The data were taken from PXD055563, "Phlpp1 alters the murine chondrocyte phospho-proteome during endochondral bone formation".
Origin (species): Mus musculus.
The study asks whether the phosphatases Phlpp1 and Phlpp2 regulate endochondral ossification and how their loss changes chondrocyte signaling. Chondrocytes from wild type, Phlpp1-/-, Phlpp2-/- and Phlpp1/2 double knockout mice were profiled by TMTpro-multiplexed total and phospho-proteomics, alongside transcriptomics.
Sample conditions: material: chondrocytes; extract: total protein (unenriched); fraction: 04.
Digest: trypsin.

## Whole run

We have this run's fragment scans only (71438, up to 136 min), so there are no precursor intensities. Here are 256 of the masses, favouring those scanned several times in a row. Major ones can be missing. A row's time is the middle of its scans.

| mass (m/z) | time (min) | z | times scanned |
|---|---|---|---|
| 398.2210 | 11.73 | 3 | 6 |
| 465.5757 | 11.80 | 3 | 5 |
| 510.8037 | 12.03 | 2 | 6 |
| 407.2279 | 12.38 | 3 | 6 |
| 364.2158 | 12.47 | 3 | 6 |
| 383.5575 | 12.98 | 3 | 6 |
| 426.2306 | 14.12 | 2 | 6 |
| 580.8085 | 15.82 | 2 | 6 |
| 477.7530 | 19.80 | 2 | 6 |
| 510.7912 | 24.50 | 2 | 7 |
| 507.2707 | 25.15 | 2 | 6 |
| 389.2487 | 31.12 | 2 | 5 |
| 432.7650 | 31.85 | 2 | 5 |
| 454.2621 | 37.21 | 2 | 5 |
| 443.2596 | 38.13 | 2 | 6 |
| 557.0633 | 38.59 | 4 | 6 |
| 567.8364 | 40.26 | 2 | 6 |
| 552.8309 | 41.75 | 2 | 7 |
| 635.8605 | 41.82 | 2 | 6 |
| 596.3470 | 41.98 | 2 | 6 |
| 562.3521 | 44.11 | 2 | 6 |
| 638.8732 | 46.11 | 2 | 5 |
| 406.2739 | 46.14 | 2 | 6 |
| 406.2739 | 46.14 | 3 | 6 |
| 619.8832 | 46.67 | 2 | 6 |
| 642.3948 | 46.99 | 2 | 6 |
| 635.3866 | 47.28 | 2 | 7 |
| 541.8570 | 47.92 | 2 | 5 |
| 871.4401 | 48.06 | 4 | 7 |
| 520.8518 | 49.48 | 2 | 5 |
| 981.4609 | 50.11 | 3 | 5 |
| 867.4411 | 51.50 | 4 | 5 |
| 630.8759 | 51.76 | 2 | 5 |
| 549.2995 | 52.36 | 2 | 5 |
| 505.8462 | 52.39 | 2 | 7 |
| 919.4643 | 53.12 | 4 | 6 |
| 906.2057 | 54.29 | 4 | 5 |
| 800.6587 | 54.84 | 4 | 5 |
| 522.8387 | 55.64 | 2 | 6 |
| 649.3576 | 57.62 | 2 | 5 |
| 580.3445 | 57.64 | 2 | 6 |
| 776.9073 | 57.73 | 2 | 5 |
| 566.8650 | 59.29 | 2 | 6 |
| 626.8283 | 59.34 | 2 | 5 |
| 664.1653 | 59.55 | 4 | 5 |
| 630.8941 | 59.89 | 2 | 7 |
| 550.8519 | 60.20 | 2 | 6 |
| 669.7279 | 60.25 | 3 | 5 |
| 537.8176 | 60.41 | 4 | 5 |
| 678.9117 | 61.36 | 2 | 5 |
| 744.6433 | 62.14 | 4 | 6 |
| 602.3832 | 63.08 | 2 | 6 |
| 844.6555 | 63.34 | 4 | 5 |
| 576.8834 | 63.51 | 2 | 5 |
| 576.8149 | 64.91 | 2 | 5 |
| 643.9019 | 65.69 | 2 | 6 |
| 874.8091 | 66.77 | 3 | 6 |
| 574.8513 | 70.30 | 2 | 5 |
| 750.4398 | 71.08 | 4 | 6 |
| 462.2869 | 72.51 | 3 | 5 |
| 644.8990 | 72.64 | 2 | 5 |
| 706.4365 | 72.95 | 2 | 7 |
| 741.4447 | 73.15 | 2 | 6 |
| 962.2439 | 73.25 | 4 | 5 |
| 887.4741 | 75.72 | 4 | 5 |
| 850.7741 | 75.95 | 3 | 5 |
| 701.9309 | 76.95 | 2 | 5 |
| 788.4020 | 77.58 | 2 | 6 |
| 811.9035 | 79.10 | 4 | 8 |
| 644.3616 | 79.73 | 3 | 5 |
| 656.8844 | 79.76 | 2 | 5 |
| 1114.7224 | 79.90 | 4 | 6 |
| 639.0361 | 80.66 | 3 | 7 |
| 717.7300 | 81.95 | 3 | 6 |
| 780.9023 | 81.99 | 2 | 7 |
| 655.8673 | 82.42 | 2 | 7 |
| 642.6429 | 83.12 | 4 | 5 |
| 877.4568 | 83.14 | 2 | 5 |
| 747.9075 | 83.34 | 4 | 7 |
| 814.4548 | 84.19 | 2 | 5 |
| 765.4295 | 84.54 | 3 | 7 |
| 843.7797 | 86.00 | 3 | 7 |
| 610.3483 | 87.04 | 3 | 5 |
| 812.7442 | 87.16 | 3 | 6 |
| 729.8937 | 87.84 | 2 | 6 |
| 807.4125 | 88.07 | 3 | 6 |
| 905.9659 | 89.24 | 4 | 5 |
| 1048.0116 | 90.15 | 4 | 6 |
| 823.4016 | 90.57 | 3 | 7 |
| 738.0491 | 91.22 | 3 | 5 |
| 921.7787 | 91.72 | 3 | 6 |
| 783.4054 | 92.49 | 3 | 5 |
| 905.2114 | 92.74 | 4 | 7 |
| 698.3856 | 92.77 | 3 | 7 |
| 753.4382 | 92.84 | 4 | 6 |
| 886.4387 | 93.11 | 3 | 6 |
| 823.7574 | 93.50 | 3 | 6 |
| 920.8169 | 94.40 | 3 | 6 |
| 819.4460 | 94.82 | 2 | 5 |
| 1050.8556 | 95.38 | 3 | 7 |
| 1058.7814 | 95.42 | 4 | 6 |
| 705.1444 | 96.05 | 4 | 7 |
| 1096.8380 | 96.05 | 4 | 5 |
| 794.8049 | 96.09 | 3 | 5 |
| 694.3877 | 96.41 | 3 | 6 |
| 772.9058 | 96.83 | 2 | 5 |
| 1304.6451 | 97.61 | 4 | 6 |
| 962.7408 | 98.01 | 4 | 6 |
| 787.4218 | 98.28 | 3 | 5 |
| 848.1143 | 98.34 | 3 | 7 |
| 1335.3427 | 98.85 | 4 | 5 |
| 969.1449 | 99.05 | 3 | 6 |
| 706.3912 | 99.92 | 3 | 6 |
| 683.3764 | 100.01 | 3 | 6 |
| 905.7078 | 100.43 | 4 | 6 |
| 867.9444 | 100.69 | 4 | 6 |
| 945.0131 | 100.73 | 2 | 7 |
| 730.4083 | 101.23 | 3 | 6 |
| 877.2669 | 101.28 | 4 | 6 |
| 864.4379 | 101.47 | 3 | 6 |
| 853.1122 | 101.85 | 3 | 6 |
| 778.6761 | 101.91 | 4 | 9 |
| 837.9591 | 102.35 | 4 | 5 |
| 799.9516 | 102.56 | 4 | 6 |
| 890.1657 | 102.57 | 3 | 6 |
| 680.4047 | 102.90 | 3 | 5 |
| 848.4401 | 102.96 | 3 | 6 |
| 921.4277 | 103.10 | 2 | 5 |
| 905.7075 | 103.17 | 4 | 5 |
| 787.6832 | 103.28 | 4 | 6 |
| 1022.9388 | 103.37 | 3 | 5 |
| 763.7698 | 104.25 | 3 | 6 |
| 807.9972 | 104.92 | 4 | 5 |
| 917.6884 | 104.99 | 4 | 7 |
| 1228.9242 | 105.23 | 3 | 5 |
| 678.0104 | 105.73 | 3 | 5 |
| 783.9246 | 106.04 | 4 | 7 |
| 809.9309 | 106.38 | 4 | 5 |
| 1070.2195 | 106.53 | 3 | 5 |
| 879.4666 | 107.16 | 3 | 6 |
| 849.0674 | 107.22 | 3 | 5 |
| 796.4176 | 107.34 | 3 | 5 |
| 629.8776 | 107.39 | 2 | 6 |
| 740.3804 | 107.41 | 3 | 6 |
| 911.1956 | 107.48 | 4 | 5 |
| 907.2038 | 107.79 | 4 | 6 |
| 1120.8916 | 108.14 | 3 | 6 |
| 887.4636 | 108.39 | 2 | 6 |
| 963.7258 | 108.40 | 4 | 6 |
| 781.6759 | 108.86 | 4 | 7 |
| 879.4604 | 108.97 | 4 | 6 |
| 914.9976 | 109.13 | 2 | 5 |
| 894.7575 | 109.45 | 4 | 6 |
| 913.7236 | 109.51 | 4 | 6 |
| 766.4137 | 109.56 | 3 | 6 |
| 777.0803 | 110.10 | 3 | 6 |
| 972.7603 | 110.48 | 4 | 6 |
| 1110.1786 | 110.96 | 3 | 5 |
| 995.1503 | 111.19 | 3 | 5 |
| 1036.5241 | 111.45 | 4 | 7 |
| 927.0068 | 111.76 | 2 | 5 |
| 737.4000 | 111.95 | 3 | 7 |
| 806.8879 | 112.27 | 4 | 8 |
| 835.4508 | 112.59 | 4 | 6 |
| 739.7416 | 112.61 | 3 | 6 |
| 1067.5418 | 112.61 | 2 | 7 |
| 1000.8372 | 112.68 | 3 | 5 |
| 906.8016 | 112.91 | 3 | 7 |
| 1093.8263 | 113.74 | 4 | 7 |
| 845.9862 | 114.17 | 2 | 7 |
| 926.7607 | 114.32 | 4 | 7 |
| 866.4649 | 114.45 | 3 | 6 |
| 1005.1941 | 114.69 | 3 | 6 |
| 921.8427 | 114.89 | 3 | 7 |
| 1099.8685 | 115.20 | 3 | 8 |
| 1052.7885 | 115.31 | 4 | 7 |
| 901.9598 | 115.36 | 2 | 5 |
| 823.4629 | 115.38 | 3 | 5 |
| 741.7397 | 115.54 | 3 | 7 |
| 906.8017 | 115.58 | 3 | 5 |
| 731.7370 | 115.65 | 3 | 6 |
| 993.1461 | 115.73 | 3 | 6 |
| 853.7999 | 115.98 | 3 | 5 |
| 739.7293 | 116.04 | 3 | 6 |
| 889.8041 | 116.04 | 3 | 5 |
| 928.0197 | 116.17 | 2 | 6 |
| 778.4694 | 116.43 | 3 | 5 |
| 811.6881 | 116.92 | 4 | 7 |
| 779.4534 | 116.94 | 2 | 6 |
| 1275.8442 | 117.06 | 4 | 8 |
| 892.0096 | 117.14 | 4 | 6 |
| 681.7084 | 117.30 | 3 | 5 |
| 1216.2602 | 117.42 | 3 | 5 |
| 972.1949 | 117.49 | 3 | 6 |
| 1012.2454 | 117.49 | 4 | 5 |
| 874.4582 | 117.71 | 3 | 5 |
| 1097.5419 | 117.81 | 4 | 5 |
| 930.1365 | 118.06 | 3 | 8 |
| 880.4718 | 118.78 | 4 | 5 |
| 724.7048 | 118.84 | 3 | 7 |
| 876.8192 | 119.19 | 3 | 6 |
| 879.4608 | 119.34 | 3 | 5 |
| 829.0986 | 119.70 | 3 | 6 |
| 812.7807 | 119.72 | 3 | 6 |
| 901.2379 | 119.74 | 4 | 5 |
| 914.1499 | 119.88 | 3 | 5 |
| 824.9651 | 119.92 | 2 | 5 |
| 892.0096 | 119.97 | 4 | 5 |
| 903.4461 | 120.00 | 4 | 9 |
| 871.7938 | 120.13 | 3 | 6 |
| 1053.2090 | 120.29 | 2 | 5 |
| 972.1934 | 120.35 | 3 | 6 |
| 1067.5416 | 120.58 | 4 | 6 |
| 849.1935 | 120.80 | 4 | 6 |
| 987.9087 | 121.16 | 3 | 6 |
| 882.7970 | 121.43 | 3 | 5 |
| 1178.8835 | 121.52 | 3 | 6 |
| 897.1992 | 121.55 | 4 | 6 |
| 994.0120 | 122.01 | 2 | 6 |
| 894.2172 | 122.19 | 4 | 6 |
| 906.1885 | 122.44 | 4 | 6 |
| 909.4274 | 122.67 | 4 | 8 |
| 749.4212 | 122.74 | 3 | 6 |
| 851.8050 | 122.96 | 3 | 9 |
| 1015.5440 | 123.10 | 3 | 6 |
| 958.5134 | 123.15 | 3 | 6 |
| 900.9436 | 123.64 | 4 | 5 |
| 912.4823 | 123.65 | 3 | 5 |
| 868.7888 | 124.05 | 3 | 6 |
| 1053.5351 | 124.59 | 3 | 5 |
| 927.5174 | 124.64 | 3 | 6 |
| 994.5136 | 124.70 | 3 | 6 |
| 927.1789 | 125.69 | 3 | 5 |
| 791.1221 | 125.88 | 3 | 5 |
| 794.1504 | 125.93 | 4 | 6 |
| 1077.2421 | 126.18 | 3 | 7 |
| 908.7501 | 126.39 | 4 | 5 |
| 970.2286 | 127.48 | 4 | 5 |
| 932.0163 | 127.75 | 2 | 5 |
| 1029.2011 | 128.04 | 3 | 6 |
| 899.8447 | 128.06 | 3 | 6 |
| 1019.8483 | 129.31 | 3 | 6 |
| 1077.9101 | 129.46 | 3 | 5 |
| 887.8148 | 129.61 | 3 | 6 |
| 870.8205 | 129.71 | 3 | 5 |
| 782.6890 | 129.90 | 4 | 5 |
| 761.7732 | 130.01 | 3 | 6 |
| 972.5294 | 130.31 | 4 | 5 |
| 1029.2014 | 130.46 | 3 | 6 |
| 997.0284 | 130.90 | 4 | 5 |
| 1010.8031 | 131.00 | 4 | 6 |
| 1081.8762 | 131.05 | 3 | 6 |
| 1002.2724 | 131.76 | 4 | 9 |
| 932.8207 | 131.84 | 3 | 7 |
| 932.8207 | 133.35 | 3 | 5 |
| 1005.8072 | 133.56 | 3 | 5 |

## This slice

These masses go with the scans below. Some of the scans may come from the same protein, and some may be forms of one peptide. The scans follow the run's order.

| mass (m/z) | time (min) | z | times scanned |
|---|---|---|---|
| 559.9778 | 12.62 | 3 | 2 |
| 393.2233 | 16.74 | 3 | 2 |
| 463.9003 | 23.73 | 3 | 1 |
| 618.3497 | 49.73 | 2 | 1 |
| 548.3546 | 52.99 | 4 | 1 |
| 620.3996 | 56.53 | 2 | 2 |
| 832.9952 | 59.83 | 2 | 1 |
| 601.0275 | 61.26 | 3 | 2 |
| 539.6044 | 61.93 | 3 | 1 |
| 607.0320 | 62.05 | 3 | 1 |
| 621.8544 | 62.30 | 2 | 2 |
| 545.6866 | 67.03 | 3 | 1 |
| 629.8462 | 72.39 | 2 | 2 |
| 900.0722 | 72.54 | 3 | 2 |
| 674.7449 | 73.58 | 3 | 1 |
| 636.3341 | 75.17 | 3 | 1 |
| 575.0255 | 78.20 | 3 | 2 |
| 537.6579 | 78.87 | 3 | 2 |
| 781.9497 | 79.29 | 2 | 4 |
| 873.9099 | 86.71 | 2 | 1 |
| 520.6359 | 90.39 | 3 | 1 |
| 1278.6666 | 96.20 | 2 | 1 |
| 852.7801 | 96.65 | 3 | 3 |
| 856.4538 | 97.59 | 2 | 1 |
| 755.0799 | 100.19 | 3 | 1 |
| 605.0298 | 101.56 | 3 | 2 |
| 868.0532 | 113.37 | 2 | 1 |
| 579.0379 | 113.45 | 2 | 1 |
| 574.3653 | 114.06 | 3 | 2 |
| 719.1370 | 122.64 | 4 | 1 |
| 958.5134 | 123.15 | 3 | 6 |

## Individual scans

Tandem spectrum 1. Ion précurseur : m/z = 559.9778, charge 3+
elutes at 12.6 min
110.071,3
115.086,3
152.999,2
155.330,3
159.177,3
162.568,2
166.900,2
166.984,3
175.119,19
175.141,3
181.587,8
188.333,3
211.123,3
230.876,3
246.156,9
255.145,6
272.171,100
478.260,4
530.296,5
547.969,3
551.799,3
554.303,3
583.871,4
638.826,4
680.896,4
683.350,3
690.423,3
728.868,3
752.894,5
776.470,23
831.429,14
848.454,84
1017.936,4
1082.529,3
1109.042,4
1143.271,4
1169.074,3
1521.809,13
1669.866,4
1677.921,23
Assigned peaks: none made
Call: unidentified

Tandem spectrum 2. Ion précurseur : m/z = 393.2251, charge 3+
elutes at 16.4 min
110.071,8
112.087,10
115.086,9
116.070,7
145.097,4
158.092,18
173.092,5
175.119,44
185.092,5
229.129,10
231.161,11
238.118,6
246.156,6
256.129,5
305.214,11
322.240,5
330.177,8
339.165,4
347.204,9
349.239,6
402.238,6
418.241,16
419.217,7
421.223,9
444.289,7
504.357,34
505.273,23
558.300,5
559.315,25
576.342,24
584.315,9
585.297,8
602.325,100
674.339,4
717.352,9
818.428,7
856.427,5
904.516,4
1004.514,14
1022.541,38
Assigned peaks: 112.087 [imm. R-NH3]; 145.097 [int. AT-CO]; 158.092 [y1-NH3]; 173.092 [int. AT]; 175.119 [y1]; 185.092 [int. PS]; 229.129 [y2-NH3]; 231.161 [b1^2]; 238.118 [int. PSA-H2O]; 246.156 [y2]; 256.129 [int. PSA]; 305.214 [intact tag]; 330.177 [y3-NH3]; 347.204 [y3]; 418.241 [y4]; 505.273 [y5]; 559.315 [b2-NH3]; 576.342 [b2]; 584.315 [y6-H2O]; 585.297 [y6-NH3]; 602.325 [y6]; 717.352 [y7]
Call: (+304.21)-RDPSATAR [firm]
Protein: Protein-lysine 6-oxidase (Lox, P28301)

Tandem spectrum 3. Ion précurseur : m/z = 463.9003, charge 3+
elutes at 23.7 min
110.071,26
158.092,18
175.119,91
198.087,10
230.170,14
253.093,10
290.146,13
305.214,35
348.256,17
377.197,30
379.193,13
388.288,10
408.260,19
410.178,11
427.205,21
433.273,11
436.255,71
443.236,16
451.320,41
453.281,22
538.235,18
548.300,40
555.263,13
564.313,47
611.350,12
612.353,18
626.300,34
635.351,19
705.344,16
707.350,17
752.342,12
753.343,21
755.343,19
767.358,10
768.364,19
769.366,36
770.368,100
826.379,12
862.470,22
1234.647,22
Assigned peaks: 110.071 [imm. H]; 158.092 [y1-NH3]; 175.119 [y1]; 253.093 [int. HD]; 290.146 [y2]; 305.214 [intact tag]; 408.260 [a1]; 410.178 [y3-NH3]; 427.205 [y3]; 436.255 [b1]; 538.235 [y4-NH3]; 555.263 [y4]; 564.313 [b2]; 626.300 [y5]; 635.351 [b3]; 755.343 [y6]; 826.379 [y7]
Call: (+304.21)-MQAEAQHDR [firm]
Protein: Serine/threonine-protein kinase TAO1 (Taok1, Q5F2E8)

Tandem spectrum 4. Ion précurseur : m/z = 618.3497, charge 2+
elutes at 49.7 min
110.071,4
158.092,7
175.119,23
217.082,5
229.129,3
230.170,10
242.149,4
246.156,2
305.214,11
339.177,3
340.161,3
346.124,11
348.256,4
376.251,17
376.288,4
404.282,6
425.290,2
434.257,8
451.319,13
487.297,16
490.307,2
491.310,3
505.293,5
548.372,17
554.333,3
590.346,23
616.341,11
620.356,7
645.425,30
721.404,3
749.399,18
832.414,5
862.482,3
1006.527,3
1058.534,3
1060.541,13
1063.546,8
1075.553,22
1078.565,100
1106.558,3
Assigned peaks: 158.092 [y1-NH3]; 175.119 [y1]; 229.129 [y2-NH3]; 246.156 [y2]; 305.214 [intact tag]; 346.124 [int. SEE]; 376.288 [a1]; 404.282 [b1]; 487.297 [y4]; 491.310 [b2]; 616.341 [y5]; 620.356 [b3]; 721.404 [a4]; 749.399 [b4]; 832.414 [y7]; 862.482 [b5]
Call: (+304.21)-VSEELQAR [firm]
Protein: G2/mitotic-specific cyclin-B1 (Ccnb1, P24860)

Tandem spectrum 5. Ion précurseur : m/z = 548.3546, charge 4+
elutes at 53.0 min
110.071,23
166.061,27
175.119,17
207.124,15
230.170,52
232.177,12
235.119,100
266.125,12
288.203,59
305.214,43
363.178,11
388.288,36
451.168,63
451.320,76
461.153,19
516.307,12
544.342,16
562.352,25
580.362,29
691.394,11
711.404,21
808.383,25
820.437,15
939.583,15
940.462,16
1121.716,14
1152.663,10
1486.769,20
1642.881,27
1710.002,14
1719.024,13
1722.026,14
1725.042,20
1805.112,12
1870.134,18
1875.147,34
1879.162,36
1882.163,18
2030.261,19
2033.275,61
Assigned peaks: 305.214 [intact tag]; 451.320 [y1]; 1121.716 [b5]
Call: (+304.21)-K(+304.21)AVVDADK(+304.21)K(+304.21) [good]
Protein: Probable ATP-dependent RNA helicase DDX46 (Ddx46, Q569Z5)

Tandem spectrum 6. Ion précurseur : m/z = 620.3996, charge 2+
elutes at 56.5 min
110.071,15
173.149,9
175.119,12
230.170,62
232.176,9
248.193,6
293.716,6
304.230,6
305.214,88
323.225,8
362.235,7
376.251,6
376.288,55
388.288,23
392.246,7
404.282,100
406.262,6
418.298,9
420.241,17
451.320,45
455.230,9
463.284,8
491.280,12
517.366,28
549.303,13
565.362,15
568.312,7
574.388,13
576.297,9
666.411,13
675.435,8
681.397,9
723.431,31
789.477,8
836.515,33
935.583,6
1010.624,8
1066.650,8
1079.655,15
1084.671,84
Assigned peaks: none made
Call: unassigned

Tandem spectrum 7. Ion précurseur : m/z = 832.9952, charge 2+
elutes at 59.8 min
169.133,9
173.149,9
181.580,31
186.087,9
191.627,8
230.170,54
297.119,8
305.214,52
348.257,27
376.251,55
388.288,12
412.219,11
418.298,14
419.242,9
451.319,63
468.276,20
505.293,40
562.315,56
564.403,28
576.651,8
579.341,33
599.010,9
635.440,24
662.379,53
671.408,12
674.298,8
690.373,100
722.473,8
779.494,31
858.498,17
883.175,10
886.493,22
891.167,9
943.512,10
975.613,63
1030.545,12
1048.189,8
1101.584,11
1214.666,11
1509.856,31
Assigned peaks: 186.087 [int. GQ]; 305.214 [intact tag]; 348.257 [a1]; 376.251 [b1]; 412.219 [int. PVGSA]; 451.319 [y1]; 505.293 [b2]; 562.315 [b3]; 564.403 [y2]; 635.440 [y3]; 662.379 [a4]; 690.373 [b4]; 722.473 [y4]; 779.494 [y5]; 858.498 [a6]; 886.493 [b6]; 943.512 [b7]; 975.613 [y7]; 1030.545 [b8]; 1101.584 [b9]; 1214.666 [b10]
Call: (+304.21)-AEGQPVGSALK(+304.21) [firm]
Protein: Leucine-rich PPR motif-containing protein, mitochondrial (Lrpprc, Q6PB66)

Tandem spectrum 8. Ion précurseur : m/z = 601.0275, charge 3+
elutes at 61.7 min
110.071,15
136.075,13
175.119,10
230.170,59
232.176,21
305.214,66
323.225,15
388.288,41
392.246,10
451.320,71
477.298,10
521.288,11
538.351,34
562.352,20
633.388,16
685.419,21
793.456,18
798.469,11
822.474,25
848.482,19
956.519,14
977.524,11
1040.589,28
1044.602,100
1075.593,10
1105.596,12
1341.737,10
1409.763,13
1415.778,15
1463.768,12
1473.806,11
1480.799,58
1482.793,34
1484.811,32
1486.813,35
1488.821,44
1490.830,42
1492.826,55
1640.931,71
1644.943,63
Assigned peaks: 136.075 [imm. Y]; 305.214 [intact tag]; 392.246 [b1]; 451.320 [y1]; 477.298 [b3^2]; 538.351 [y2]; 685.419 [y3]; 848.482 [y4]; 977.524 [y5]
Call: (+304.21)-SK(+304.21)EYFSK(+304.21) [firm]
Protein: Peroxiredoxin-1 (Prdx1, P35700) (or a close relative)

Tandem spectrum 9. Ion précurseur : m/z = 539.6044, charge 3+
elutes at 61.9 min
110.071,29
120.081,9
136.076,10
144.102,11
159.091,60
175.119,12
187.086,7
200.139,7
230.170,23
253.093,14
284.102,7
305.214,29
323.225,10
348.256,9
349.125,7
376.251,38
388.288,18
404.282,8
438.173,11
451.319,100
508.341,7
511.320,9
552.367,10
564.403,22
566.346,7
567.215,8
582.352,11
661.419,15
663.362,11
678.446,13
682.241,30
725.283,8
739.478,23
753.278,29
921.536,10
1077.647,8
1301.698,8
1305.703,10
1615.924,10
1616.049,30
Assigned peaks: 110.071 [imm. H]; 159.091 [imm. W]; 253.093 [b2]; 305.214 [intact tag]; 349.125 [b3-H2O]; 438.173 [b4]; 451.319 [y1]; 564.403 [y2]; 567.215 [b5]; 661.419 [y3-NH3]; 678.446 [y3]; 682.241 [b6]; 725.283 [a7]; 753.278 [b7]
Call: HDNAEDAWNLK(+304.21) [firm]
Protein: Leucine-rich PPR motif-containing protein, mitochondrial (Lrpprc, Q6PB66)

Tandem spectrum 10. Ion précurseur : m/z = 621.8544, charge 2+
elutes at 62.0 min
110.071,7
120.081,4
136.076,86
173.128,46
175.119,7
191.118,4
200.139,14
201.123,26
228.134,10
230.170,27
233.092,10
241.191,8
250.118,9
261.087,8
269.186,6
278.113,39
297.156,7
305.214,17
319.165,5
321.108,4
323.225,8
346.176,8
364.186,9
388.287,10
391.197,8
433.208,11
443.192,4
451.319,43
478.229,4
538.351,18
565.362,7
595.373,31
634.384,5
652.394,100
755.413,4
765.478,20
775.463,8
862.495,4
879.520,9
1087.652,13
Assigned peaks: 136.076 [imm. Y]; 173.128 [a2]; 200.139 [int. NL-CO]; 201.123 [b2]; 228.134 [int. NL]; 250.118 [int. YN-CO]; 278.113 [int. YN]; 305.214 [intact tag]; 346.176 [b3-H2O]; 364.186 [b3]; 391.197 [int. LYN]; 451.319 [y1]; 478.229 [b4]; 538.351 [y2]; 595.373 [y3]; 634.384 [y4-H2O]; 652.394 [y4]; 765.478 [y5]; 862.495 [y6-NH3]; 879.520 [y6]
Call: SLYNLGGSK(+304.21) [firm]
Protein: Keratin, type II cytoskeletal 5 (KRT5, P13647, Homo sapiens) (or a close relative), a common contaminant

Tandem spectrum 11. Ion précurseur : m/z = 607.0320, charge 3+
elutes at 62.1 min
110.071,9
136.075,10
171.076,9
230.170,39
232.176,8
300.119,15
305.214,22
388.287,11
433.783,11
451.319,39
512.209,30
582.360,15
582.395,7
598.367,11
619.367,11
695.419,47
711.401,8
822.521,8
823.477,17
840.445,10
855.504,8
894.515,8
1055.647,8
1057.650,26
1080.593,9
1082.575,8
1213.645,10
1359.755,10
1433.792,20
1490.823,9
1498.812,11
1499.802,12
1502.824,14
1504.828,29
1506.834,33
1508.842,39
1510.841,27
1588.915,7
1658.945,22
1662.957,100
Assigned peaks: 305.214 [intact tag]; 433.783 [b2^2]; 451.319 [y1]; 582.360 [y2]; 619.367 [b5^2]; 711.401 [y3]; 840.445 [y4]; 1082.575 [y6]
Call: (+304.21)-K(+304.21)EIEEMK(+304.21) [good]
Protein: Probable ATP-dependent RNA helicase DDX46 (Ddx46, Q569Z5) (or a close relative)

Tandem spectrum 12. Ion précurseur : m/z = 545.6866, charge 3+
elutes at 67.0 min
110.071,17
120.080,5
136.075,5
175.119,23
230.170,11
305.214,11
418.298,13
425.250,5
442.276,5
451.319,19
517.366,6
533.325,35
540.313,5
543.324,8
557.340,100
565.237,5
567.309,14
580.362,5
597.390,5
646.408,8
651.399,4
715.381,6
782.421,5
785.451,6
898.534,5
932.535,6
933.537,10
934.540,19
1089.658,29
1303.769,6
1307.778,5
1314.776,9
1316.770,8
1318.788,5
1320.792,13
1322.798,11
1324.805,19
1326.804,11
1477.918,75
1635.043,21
Assigned peaks: 175.119 [y1]; 305.214 [intact tag]; 425.250 [y4-NH3]; 442.276 [y4]; 543.324 [y5]; 597.390 [b5^2]; 785.451 [y7]; 898.534 [y8]; 1635.043 [parent]
Call: (+304.21)-K(+304.21)IIETPGIR [good]
Protein: Leucine-rich PPR motif-containing protein, mitochondrial (Lrpprc, Q6PB66)

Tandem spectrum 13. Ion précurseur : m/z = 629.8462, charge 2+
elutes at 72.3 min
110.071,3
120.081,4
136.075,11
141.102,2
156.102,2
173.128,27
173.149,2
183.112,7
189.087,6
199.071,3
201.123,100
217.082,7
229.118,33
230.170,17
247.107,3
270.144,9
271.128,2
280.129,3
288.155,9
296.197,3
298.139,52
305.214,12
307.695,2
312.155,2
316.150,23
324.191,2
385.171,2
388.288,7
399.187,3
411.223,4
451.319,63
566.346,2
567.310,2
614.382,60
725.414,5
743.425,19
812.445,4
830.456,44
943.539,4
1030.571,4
Assigned peaks: 136.075 [imm. Y]; 189.087 [int. SE-CO]; 199.071 [int. SE-H2O]; 201.123 [a2]; 217.082 [int. SE]; 229.118 [b2]; 288.155 [a3]; 298.139 [b3-H2O]; 305.214 [intact tag]; 316.150 [b3]; 411.223 [b4-H2O]; 451.319 [y1]; 614.382 [y2]; 725.414 [y3-H2O]; 743.425 [y3]; 812.445 [y4-H2O]; 830.456 [y4]; 943.539 [y5]; 1030.571 [y6]
Call: DISLSEYK(+304.21) [firm]
Protein: Peroxiredoxin-1 (Prdx1, P35700)

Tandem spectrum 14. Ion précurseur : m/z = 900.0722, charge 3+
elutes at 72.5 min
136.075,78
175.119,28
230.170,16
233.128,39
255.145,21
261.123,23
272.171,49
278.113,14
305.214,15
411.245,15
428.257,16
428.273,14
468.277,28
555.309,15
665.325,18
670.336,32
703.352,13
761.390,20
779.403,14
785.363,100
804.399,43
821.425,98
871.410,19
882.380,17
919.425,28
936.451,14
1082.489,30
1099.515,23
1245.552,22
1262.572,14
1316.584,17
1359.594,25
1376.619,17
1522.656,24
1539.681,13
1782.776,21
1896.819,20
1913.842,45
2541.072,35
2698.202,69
Assigned peaks: 136.075 [imm. Y]; 175.119 [y1]; 233.128 [int. PY-CO]; 255.145 [y2-NH3]; 261.123 [int. PY]; 272.171 [y2]; 278.113 [int. YN]; 305.214 [intact tag]; 411.245 [y3-NH3]; 428.273 [y3]; 468.277 [b1]; 555.309 [b2]; 670.336 [b3]; 703.352 [y5-NH3]; 785.363 [b4]; 804.399 [y6-NH3]; 821.425 [y6]; 882.380 [b5-NH3]; 919.425 [y7-NH3]; 936.451 [y7]; 1082.489 [y8-NH3]; 1099.515 [y8]; 1245.552 [y9-NH3]; 1262.572 [y9]; 1359.594 [y10-NH3]; 1376.619 [y10]; 1522.656 [y11-NH3]; 1539.681 [y11]; 1782.776 [y13-NH3]; 1896.819 [y14-NH3]; 1913.842 [y14]; 2698.202 [parent]
Call: (+304.21)-YSDDNPYYNYYDTYERPR [firm]
Protein: Protein-lysine 6-oxidase (Lox, P28301)

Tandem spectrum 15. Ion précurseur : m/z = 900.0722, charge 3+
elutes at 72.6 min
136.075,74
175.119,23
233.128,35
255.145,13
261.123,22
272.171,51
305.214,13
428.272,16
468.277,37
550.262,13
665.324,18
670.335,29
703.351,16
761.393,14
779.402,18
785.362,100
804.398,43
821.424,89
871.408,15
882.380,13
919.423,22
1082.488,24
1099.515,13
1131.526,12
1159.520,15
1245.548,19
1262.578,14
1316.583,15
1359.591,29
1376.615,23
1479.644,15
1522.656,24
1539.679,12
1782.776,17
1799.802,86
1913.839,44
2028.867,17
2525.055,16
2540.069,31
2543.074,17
Same precursor as scan 14 and at about the same time. Shared peaks include that scan's y2, y3, y6, y8, y9, y10, y11 and y14.
Assigned peaks: 136.075 [imm. Y]; 175.119 [y1]; 233.128 [int. PY-CO]; 255.145 [y2-NH3]; 261.123 [int. PY]; 272.171 [y2]; 305.214 [intact tag]; 428.272 [y3]; 468.277 [b1]; 550.262 [y8^2]; 670.335 [b3]; 703.351 [y5-NH3]; 785.362 [b4]; 804.398 [y6-NH3]; 821.424 [y6]; 882.380 [b5-NH3]; 919.423 [y7-NH3]; 1082.488 [y8-NH3]; 1099.515 [y8]; 1131.526 [a7]; 1159.520 [b7]; 1245.548 [y9-NH3]; 1262.578 [y9]; 1359.591 [y10-NH3]; 1376.615 [y10]; 1522.656 [y11-NH3]; 1539.679 [y11]; 1782.776 [y13-NH3]; 1799.802 [y13]; 1913.839 [y14]; 2028.867 [y15]
Call: (+304.21)-YSDDNPYYNYYDTYERPR [firm]
Protein: Protein-lysine 6-oxidase (Lox, P28301)

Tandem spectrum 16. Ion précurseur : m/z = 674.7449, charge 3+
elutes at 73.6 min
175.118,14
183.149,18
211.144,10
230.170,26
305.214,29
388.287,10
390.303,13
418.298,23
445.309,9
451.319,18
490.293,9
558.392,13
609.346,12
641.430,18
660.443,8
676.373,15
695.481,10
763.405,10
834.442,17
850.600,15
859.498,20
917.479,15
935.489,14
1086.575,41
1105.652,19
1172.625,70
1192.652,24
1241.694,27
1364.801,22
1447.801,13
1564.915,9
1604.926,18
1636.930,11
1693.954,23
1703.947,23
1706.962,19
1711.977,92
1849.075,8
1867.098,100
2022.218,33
Assigned peaks: 175.118 [y1]; 305.214 [intact tag]; 390.303 [a1]; 418.298 [b1]; 850.600 [b2]; 859.498 [y8]; 1172.625 [y11]; 1364.801 [b7]; 1564.915 [b9]; 1604.926 [y12]; 2022.218 [parent]
Call: (+304.21)-IK(+304.21)PSESNVTILGR [firm]
Protein: Isoform 2 of Polycomb protein EED (Eed, Q921E6-2) (or a close relative)

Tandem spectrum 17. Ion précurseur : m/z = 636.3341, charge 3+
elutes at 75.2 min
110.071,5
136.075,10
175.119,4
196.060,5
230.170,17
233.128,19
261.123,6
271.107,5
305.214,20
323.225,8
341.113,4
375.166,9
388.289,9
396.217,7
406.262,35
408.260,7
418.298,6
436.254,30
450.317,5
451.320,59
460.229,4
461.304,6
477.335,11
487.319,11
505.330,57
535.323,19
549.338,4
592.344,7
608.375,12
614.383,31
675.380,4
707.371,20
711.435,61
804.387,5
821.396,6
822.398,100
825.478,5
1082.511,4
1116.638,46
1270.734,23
Assigned peaks: 136.075 [imm. Y]; 233.128 [int. PY-CO]; 261.123 [int. PY]; 305.214 [intact tag]; 375.166 [int. PYN]; 408.260 [a1]; 436.254 [b1]; 451.320 [y1]; 535.323 [b2]; 592.344 [b3]; 614.383 [y2]; 707.371 [b4]; 711.435 [y3]; 804.387 [b5-H2O]; 822.398 [b5]; 825.478 [y4]; 1082.511 [b7]
Call: (+304.21)-MVGDDPYNPYK(+304.21) [firm]
Protein: Protein-lysine 6-oxidase (Lox, P28301)

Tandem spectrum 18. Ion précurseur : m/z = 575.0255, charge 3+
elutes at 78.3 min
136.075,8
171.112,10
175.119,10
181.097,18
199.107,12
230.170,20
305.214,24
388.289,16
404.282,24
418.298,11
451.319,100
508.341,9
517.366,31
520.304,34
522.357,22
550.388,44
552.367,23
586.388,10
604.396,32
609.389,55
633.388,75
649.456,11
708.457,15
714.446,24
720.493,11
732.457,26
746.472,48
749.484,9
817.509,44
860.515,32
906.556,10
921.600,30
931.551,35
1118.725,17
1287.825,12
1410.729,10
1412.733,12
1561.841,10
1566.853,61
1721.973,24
Assigned peaks: 305.214 [intact tag]; 451.319 [y1]; 520.304 [b3]; 522.357 [y2]; 609.389 [y3]; 633.388 [b4]; 708.457 [y4]; 746.472 [b5]; 817.509 [b6]; 906.556 [y6]
Call: (+304.21)-GGTILAPTVSAK(+304.21) [firm]
Protein: Probable ATP-dependent RNA helicase DDX46 (Ddx46, Q569Z5)

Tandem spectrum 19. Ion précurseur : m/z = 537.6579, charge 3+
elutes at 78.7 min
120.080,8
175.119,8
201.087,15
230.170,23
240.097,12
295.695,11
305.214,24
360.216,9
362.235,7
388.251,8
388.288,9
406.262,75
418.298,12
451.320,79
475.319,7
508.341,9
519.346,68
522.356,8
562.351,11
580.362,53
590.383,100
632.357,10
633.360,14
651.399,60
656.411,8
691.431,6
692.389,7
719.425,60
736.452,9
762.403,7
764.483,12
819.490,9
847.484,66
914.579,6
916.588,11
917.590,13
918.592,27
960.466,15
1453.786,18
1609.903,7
Assigned peaks: 201.087 [int. AE]; 305.214 [intact tag]; 406.262 [b1]; 451.320 [y1]; 519.346 [b2]; 562.351 [y2-H2O]; 580.362 [y2]; 590.383 [b3]; 651.399 [y3]; 691.431 [a4]; 719.425 [b4]; 764.483 [y4]; 819.490 [a5]; 847.484 [b5]
Call: (+304.21)-TIAEQLAEK(+304.21) [firm]
Protein: Probable ATP-dependent RNA helicase DDX46 (Ddx46, Q569Z5)

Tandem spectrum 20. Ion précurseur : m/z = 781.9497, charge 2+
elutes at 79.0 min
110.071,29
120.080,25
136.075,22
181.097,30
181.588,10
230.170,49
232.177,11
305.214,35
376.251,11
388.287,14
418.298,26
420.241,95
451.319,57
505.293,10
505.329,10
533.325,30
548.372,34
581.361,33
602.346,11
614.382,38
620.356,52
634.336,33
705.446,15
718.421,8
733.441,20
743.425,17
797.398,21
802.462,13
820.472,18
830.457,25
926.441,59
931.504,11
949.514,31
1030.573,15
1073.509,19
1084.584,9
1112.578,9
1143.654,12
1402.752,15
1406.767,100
Against scan 13, the neutral mass is about 304.21 Da heavier. Shared peaks include that scan's y1, y2, y3, y4 and y6. Moved by the same mass: scan 13's b2 to 533.325, b3 to 620.356.
Assigned peaks: 136.075 [imm. Y]; 305.214 [intact tag]; 420.241 [b1]; 451.319 [y1]; 505.329 [a2]; 533.325 [b2]; 602.346 [b3-H2O]; 614.382 [y2]; 620.356 [b3]; 705.446 [a4]; 733.441 [b4]; 743.425 [y3]; 802.462 [b5-H2O]; 820.472 [b5]; 830.457 [y4]; 931.504 [b6-H2O]; 949.514 [b6]; 1030.573 [y6]; 1084.584 [a7]; 1112.578 [b7]; 1143.654 [y7]
Call: (+304.21)-DISLSEYK(+304.21) [firm]
Protein: Peroxiredoxin-1 (Prdx1, P35700)

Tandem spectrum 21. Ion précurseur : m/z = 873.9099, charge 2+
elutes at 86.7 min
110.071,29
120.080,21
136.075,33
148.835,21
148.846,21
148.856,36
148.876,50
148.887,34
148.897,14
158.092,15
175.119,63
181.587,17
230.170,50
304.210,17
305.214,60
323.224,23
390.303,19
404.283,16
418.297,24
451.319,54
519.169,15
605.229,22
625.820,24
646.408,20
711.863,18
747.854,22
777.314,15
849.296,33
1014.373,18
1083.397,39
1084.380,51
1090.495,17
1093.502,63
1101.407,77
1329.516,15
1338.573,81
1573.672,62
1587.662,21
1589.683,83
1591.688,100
Assigned peaks: none made
Call: no confident match

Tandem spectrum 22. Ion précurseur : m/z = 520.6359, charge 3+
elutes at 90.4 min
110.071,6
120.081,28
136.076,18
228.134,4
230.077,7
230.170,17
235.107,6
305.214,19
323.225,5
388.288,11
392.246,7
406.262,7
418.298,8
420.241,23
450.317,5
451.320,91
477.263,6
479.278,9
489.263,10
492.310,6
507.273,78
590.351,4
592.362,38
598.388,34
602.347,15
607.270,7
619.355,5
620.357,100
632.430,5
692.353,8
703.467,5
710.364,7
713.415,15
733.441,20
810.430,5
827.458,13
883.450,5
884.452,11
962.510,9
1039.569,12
Assigned peaks: 120.081 [imm. F]; 228.134 [int. IN]; 230.077 [int. ND]; 305.214 [intact tag]; 392.246 [a1]; 420.241 [b1]; 451.320 [y1]; 479.278 [a2]; 489.263 [b2-H2O]; 507.273 [b2]; 592.362 [a3]; 598.388 [y2]; 602.347 [b3-H2O]; 620.357 [b3]; 713.415 [y3]; 733.441 [b4]; 810.430 [y4-NH3]; 827.458 [y4]; 962.510 [b6]
Call: (+304.21)-DSIINDFK(+304.21) [firm]
Protein: Probable ATP-dependent RNA helicase DDX46 (Ddx46, Q569Z5)

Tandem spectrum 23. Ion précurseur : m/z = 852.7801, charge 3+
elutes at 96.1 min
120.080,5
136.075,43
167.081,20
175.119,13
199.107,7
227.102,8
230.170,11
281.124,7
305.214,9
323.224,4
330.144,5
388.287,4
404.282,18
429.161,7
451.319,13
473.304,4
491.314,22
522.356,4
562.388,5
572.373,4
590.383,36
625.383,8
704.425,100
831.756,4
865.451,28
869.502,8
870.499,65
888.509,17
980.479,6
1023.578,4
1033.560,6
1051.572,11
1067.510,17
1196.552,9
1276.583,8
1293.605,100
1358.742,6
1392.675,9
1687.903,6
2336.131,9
Assigned peaks: 136.075 [imm. Y]; 175.119 [y1]; 199.107 [int. PE-CO]; 227.102 [int. PE]; 305.214 [intact tag]; 404.282 [b1]; 429.161 [int. PESD]; 473.304 [b2-H2O]; 491.314 [b2]; 562.388 [a3]; 572.373 [b3-H2O]; 590.383 [b3]; 704.425 [b4]; 865.451 [y7]; 870.499 [b6-H2O]; 888.509 [b6]; 980.479 [y8]; 1023.578 [a7]; 1033.560 [b7-H2O]; 1051.572 [b7]; 1067.510 [y9]; 1196.552 [y10]; 1276.583 [y11-NH3]; 1293.605 [y11]; 1392.675 [y12]
Call: (+304.21)-VSVNPSYLVPESDYTNNVVR [firm]
Protein: Protein-lysine 6-oxidase (Lox, P28301)
Further peaks fit a co-eluting peptide: (+304.21)-K(+304.21)ESFEETLDPFSSK(+304.21) (3+, m/z 852.81): 451.319 [y1]; 625.383 [y3]; 869.502 [y5]; 1358.742 [b6]; 1687.903 [b9]

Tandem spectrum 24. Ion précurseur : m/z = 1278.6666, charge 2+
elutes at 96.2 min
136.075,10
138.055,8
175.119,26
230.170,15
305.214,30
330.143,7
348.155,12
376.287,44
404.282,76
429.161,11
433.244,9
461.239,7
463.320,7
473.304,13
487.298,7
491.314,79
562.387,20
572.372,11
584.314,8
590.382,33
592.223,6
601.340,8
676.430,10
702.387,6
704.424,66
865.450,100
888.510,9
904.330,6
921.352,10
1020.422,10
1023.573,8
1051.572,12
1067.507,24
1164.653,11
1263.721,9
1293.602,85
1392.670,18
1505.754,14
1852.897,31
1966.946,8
Same neutral mass as scan 23, at another charge and at about the same time. Shared peaks include that scan's b4, b6, b7, y1, y7, y9, y11 and y12.
Assigned peaks: 136.075 [imm. Y]; 175.119 [y1]; 305.214 [intact tag]; 330.143 [int. PSY-H2O]; 348.155 [int. PSY]; 376.287 [a1]; 404.282 [b1]; 429.161 [int. PESD]; 461.239 [int. PSYL]; 463.320 [a2]; 473.304 [b2-H2O]; 487.298 [y4]; 491.314 [b2]; 562.387 [a3]; 572.372 [b3-H2O]; 584.314 [y5-NH3]; 590.382 [b3]; 592.223 [int. PESDY]; 601.340 [y5]; 676.430 [a4]; 702.387 [y6]; 704.424 [b4]; 865.450 [y7]; 888.510 [b6]; 1023.573 [a7]; 1051.572 [b7]; 1067.507 [y9]; 1164.653 [b8]; 1263.721 [b9]; 1293.602 [y11]; 1392.670 [y12]; 1505.754 [y13]; 1852.897 [y16]; 1966.946 [y17]
Call: (+304.21)-VSVNPSYLVPESDYTNNVVR [firm]
Protein: Protein-lysine 6-oxidase (Lox, P28301)

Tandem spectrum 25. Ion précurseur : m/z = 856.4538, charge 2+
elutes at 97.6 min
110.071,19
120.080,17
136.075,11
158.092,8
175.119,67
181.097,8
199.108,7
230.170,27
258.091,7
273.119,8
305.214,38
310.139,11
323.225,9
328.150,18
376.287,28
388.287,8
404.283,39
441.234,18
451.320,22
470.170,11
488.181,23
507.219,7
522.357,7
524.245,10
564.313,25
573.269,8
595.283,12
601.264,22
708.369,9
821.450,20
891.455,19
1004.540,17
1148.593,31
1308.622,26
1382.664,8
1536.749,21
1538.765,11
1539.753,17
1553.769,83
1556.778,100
Assigned peaks: 120.080 [imm. F]; 158.092 [y1-NH3]; 175.119 [y1]; 273.119 [y2-NH3]; 305.214 [intact tag]; 310.139 [int. PTE-H2O]; 328.150 [int. PTE]; 376.287 [a1]; 404.283 [b1]; 441.234 [int. PTEI]; 488.181 [int. C(+57.02)PTE]; 507.219 [y4-NH3]; 524.245 [y4]; 564.313 [b2]; 595.283 [y5]; 708.369 [y6]; 821.450 [y7]; 891.455 [b5]; 1004.540 [b6]; 1148.593 [y10]; 1308.622 [y11]
Call: (+304.21)-VC(+57.02)PTEIIAFSDR [firm]
Protein: Peroxiredoxin-1 (Prdx1, P35700)

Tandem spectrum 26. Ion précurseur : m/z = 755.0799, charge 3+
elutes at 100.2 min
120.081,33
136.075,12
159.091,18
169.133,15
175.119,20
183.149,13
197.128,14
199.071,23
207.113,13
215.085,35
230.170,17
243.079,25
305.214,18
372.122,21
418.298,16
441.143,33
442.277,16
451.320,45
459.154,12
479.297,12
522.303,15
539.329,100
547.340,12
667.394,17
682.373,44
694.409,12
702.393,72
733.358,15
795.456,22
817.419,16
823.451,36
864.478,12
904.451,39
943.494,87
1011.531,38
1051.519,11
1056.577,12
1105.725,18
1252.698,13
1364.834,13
Assigned peaks: 120.081 [imm. F]; 175.119 [y1]; 305.214 [intact tag]; 682.373 [b3]; 733.358 [y6]; 795.456 [b4]; 864.478 [b5-H2O]; 943.494 [y8]; 1011.531 [b6]; 1056.577 [y9]; 1252.698 [y11]
Call: (+304.21)-TFEISEPVIPLSQSQQR [good]
Protein: Non-structural maintenance of chromosomes element 4 (Nsmce4a, G3XA30)

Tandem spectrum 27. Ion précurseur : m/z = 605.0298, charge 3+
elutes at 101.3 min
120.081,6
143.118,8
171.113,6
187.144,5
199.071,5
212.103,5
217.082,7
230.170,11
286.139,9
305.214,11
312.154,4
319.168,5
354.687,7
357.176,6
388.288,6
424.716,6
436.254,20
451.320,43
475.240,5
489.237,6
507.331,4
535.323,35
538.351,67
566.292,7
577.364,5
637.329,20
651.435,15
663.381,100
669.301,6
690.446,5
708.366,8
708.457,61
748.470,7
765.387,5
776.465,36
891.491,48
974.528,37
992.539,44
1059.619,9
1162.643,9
Assigned peaks: 143.118 [int. VA-CO]; 171.113 [int. VA]; 199.071 [int. DT-H2O]; 217.082 [int. DT]; 286.139 [int. GLD]; 305.214 [intact tag]; 357.176 [int. AGLD]; 436.254 [b1]; 451.320 [y1]; 507.331 [a2]; 535.323 [b2]; 538.351 [y2]; 651.435 [y3]; 663.381 [b4]; 690.446 [y4-H2O]; 708.457 [y4]; 748.470 [a5]; 776.465 [b5]; 891.491 [b6]; 974.528 [b7-H2O]; 992.539 [b7]; 1162.643 [b9]
Call: (+304.21)-MVAGLDTIGLSK(+304.21) [firm]
Protein: Leucine-rich PPR motif-containing protein, mitochondrial (Lrpprc, Q6PB66)

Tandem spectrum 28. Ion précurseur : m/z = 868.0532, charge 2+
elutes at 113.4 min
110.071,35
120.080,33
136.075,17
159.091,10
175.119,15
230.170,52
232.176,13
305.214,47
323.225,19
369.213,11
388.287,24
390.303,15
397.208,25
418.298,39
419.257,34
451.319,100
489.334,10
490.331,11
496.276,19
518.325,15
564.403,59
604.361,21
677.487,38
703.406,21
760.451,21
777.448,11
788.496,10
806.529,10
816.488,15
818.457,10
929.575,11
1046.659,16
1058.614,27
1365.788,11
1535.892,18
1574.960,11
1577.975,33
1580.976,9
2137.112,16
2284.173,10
Assigned peaks: none made
Call: unknown

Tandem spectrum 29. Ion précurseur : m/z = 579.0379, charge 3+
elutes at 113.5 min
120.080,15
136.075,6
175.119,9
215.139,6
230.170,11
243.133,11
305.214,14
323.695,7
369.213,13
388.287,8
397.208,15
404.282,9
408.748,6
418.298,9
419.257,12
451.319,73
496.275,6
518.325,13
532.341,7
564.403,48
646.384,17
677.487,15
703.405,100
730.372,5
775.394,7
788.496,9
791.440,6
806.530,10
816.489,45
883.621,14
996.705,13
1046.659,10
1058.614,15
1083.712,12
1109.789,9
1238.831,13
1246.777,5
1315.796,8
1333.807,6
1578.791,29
Assigned peaks: none made
Call: not identified

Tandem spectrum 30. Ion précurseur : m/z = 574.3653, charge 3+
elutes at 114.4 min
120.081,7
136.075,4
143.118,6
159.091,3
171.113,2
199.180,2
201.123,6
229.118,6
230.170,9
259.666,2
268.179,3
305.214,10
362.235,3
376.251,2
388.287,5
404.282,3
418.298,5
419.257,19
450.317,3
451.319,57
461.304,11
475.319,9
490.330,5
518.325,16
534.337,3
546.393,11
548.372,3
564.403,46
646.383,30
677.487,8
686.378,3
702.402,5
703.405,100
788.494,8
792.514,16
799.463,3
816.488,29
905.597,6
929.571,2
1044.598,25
Assigned peaks: 143.118 [int. GI-CO]; 171.113 [int. GI]; 201.123 [int. ID-CO]; 229.118 [int. ID]; 305.214 [intact tag]; 419.257 [b1]; 451.319 [y1]; 490.330 [a2]; 518.325 [b2]; 546.393 [y2-H2O]; 564.403 [y2]; 646.383 [b3]; 677.487 [y3]; 686.378 [b4-NH3]; 703.405 [b4]; 788.494 [a5]; 792.514 [y4]; 799.463 [b5-NH3]; 816.488 [b5]; 905.597 [y5]; 929.571 [b6]; 1044.598 [b7]
Call: (+304.21)-NVQGIIDILK(+304.21) [firm]
Protein: Leucine-rich PPR motif-containing protein, mitochondrial (Lrpprc, Q6PB66)

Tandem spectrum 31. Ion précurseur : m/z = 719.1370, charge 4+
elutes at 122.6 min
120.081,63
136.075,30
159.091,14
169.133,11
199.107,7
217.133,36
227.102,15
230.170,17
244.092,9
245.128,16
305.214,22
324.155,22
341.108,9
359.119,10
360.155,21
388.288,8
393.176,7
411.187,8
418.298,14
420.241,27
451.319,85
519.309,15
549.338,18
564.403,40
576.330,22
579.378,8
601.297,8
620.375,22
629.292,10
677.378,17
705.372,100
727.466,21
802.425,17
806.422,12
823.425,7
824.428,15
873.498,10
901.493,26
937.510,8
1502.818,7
Assigned peaks: 120.081 [imm. F]; 136.075 [imm. Y]; 199.107 [int. EP-CO]; 217.133 [int. PF-CO]; 227.102 [int. EP]; 245.128 [int. PF]; 305.214 [intact tag]; 324.155 [int. PEP]; 411.187 [int. PPES]; 420.241 [b1]; 451.319 [y1]; 519.309 [b2]; 564.403 [y2]; 576.330 [b3]; 629.292 [int. PPESFA]; 677.378 [a4]; 705.372 [b4]; 727.466 [y3]; 802.425 [b5]; 873.498 [a6]; 901.493 [b6]; 1502.818 [y10]
Call: (+304.21)-DVGEPVPFPEPPESFAFYIK(+304.21) [firm]
Protein: Leucine-rich PPR motif-containing protein, mitochondrial (Lrpprc, Q6PB66)

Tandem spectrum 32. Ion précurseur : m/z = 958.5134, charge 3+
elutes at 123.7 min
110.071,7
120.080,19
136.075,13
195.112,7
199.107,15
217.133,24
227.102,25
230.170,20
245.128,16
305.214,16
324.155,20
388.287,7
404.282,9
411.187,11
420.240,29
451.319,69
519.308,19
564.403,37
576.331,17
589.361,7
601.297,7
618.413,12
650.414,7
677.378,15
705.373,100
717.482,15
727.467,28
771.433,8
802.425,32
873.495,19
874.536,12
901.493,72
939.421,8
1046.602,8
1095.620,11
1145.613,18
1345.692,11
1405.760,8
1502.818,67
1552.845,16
The same neutral mass as scan 31, in a different charge state. The peaks in common include scan 31's b3, b4, b5, b6, y1, y2, y3 and y10.
Assigned peaks: 120.080 [imm. F]; 136.075 [imm. Y]; 195.112 [int. PP]; 199.107 [int. EP-CO]; 217.133 [int. PF-CO]; 227.102 [int. EP]; 245.128 [int. PF]; 305.214 [intact tag]; 324.155 [int. PEP]; 411.187 [int. PPES]; 420.240 [b1]; 451.319 [y1]; 519.308 [b2]; 564.403 [y2]; 576.331 [b3]; 677.378 [a4]; 705.373 [b4]; 727.467 [y3]; 802.425 [b5]; 873.495 [a6]; 874.536 [y4]; 901.493 [b6]; 1145.613 [b8]; 1405.760 [y9]; 1502.818 [y10]
Call: (+304.21)-DVGEPVPFPEPPESFAFYIK(+304.21) [firm]
Protein: Leucine-rich PPR motif-containing protein, mitochondrial (Lrpprc, Q6PB66)

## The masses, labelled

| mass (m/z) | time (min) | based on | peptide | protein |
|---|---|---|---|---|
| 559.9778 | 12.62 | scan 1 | unknown | - |
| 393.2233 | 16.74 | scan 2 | (+304.21)-RDPSATAR | Lox |
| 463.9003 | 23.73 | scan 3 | (+304.21)-MQAEAQHDR | Taok1 |
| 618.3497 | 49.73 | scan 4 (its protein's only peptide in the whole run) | (+304.21)-VSEELQAR | Ccnb1 (rests on one peptide) |
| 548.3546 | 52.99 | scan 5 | (+304.21)-K(+304.21)AVVDADK(+304.21)K(+304.21) | Ddx46 |
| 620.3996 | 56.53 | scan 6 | unknown | - |
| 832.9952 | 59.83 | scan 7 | (+304.21)-AEGQPVGSALK(+304.21) | Lrpprc |
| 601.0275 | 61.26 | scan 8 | (+304.21)-SK(+304.21)EYFSK(+304.21) | Prdx1 (or a close relative) |
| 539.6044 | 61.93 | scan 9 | HDNAEDAWNLK(+304.21) | Lrpprc |
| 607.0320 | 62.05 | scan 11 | (+304.21)-K(+304.21)EIEEMK(+304.21) | Ddx46 (or a close relative) |
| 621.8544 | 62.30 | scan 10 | SLYNLGGSK(+304.21) | KRT5 of Homo sapiens (or a close relative), a contaminant |
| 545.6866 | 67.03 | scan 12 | (+304.21)-K(+304.21)IIETPGIR | Lrpprc |
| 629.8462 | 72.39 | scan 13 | DISLSEYK(+304.21) | Prdx1 |
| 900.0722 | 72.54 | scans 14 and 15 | (+304.21)-YSDDNPYYNYYDTYERPR | Lox |
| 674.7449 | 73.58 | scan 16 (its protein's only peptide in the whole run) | (+304.21)-IK(+304.21)PSESNVTILGR | Eed (or a close relative) (rests on one peptide) |
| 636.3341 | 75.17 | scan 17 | (+304.21)-MVGDDPYNPYK(+304.21) | Lox |
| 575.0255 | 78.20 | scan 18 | (+304.21)-GGTILAPTVSAK(+304.21) | Ddx46 |
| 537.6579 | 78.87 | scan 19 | (+304.21)-TIAEQLAEK(+304.21) | Ddx46 |
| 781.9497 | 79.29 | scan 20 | (+304.21)-DISLSEYK(+304.21) | Prdx1 |
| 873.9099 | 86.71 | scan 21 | unknown | - |
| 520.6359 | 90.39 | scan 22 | (+304.21)-DSIINDFK(+304.21) | Ddx46 |
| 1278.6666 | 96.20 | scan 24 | (+304.21)-VSVNPSYLVPESDYTNNVVR | Lox |
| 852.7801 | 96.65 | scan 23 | (+304.21)-VSVNPSYLVPESDYTNNVVR | Lox |
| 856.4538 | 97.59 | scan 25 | (+304.21)-VC(+57.02)PTEIIAFSDR | Prdx1 |
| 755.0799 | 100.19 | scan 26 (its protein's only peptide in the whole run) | (+304.21)-TFEISEPVIPLSQSQQR | Nsmce4a (rests on one peptide) |
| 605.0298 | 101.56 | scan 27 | (+304.21)-MVAGLDTIGLSK(+304.21) | Lrpprc |
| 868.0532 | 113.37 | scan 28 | unknown | - |
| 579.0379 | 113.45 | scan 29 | unknown | - |
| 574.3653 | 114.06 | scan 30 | (+304.21)-NVQGIIDILK(+304.21) | Lrpprc |
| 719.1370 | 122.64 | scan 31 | (+304.21)-DVGEPVPFPEPPESFAFYIK(+304.21) | Lrpprc |
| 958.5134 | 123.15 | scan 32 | (+304.21)-DVGEPVPFPEPPESFAFYIK(+304.21) | Lrpprc |

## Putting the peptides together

- Scans 2, 14, 15, 17, 23 and 24: 4 peptides of Protein-lysine 6-oxidase (Lox, P28301). These scans cover residues 64-71, 160-188 and 372-391 of its 411 residues.
- Scans 5, 11, 18, 19 and 22: 5 peptides of Probable ATP-dependent RNA helicase DDX46 (Ddx46, Q569Z5). These scans cover residues 187-193, 272-280, 659-666 and 884-904 of its 1032 residues. 1 of the peptides could also come from a close relative.
- Scans 7, 9, 12, 27, 30, 31 and 32: 6 peptides of Leucine-rich PPR motif-containing protein, mitochondrial (Lrpprc, Q6PB66). These scans cover residues 453-462, 672-682, 723-733, 908-916, 1163-1174 and 1363-1382 of its 1392 residues.
- Scans 8, 13, 20 and 25: 3 peptides of Peroxiredoxin-1 (Prdx1, P35700). These scans cover residues 28-35, 51-62 and 191-197 of its 199 residues. 1 of the peptides could also come from a close relative.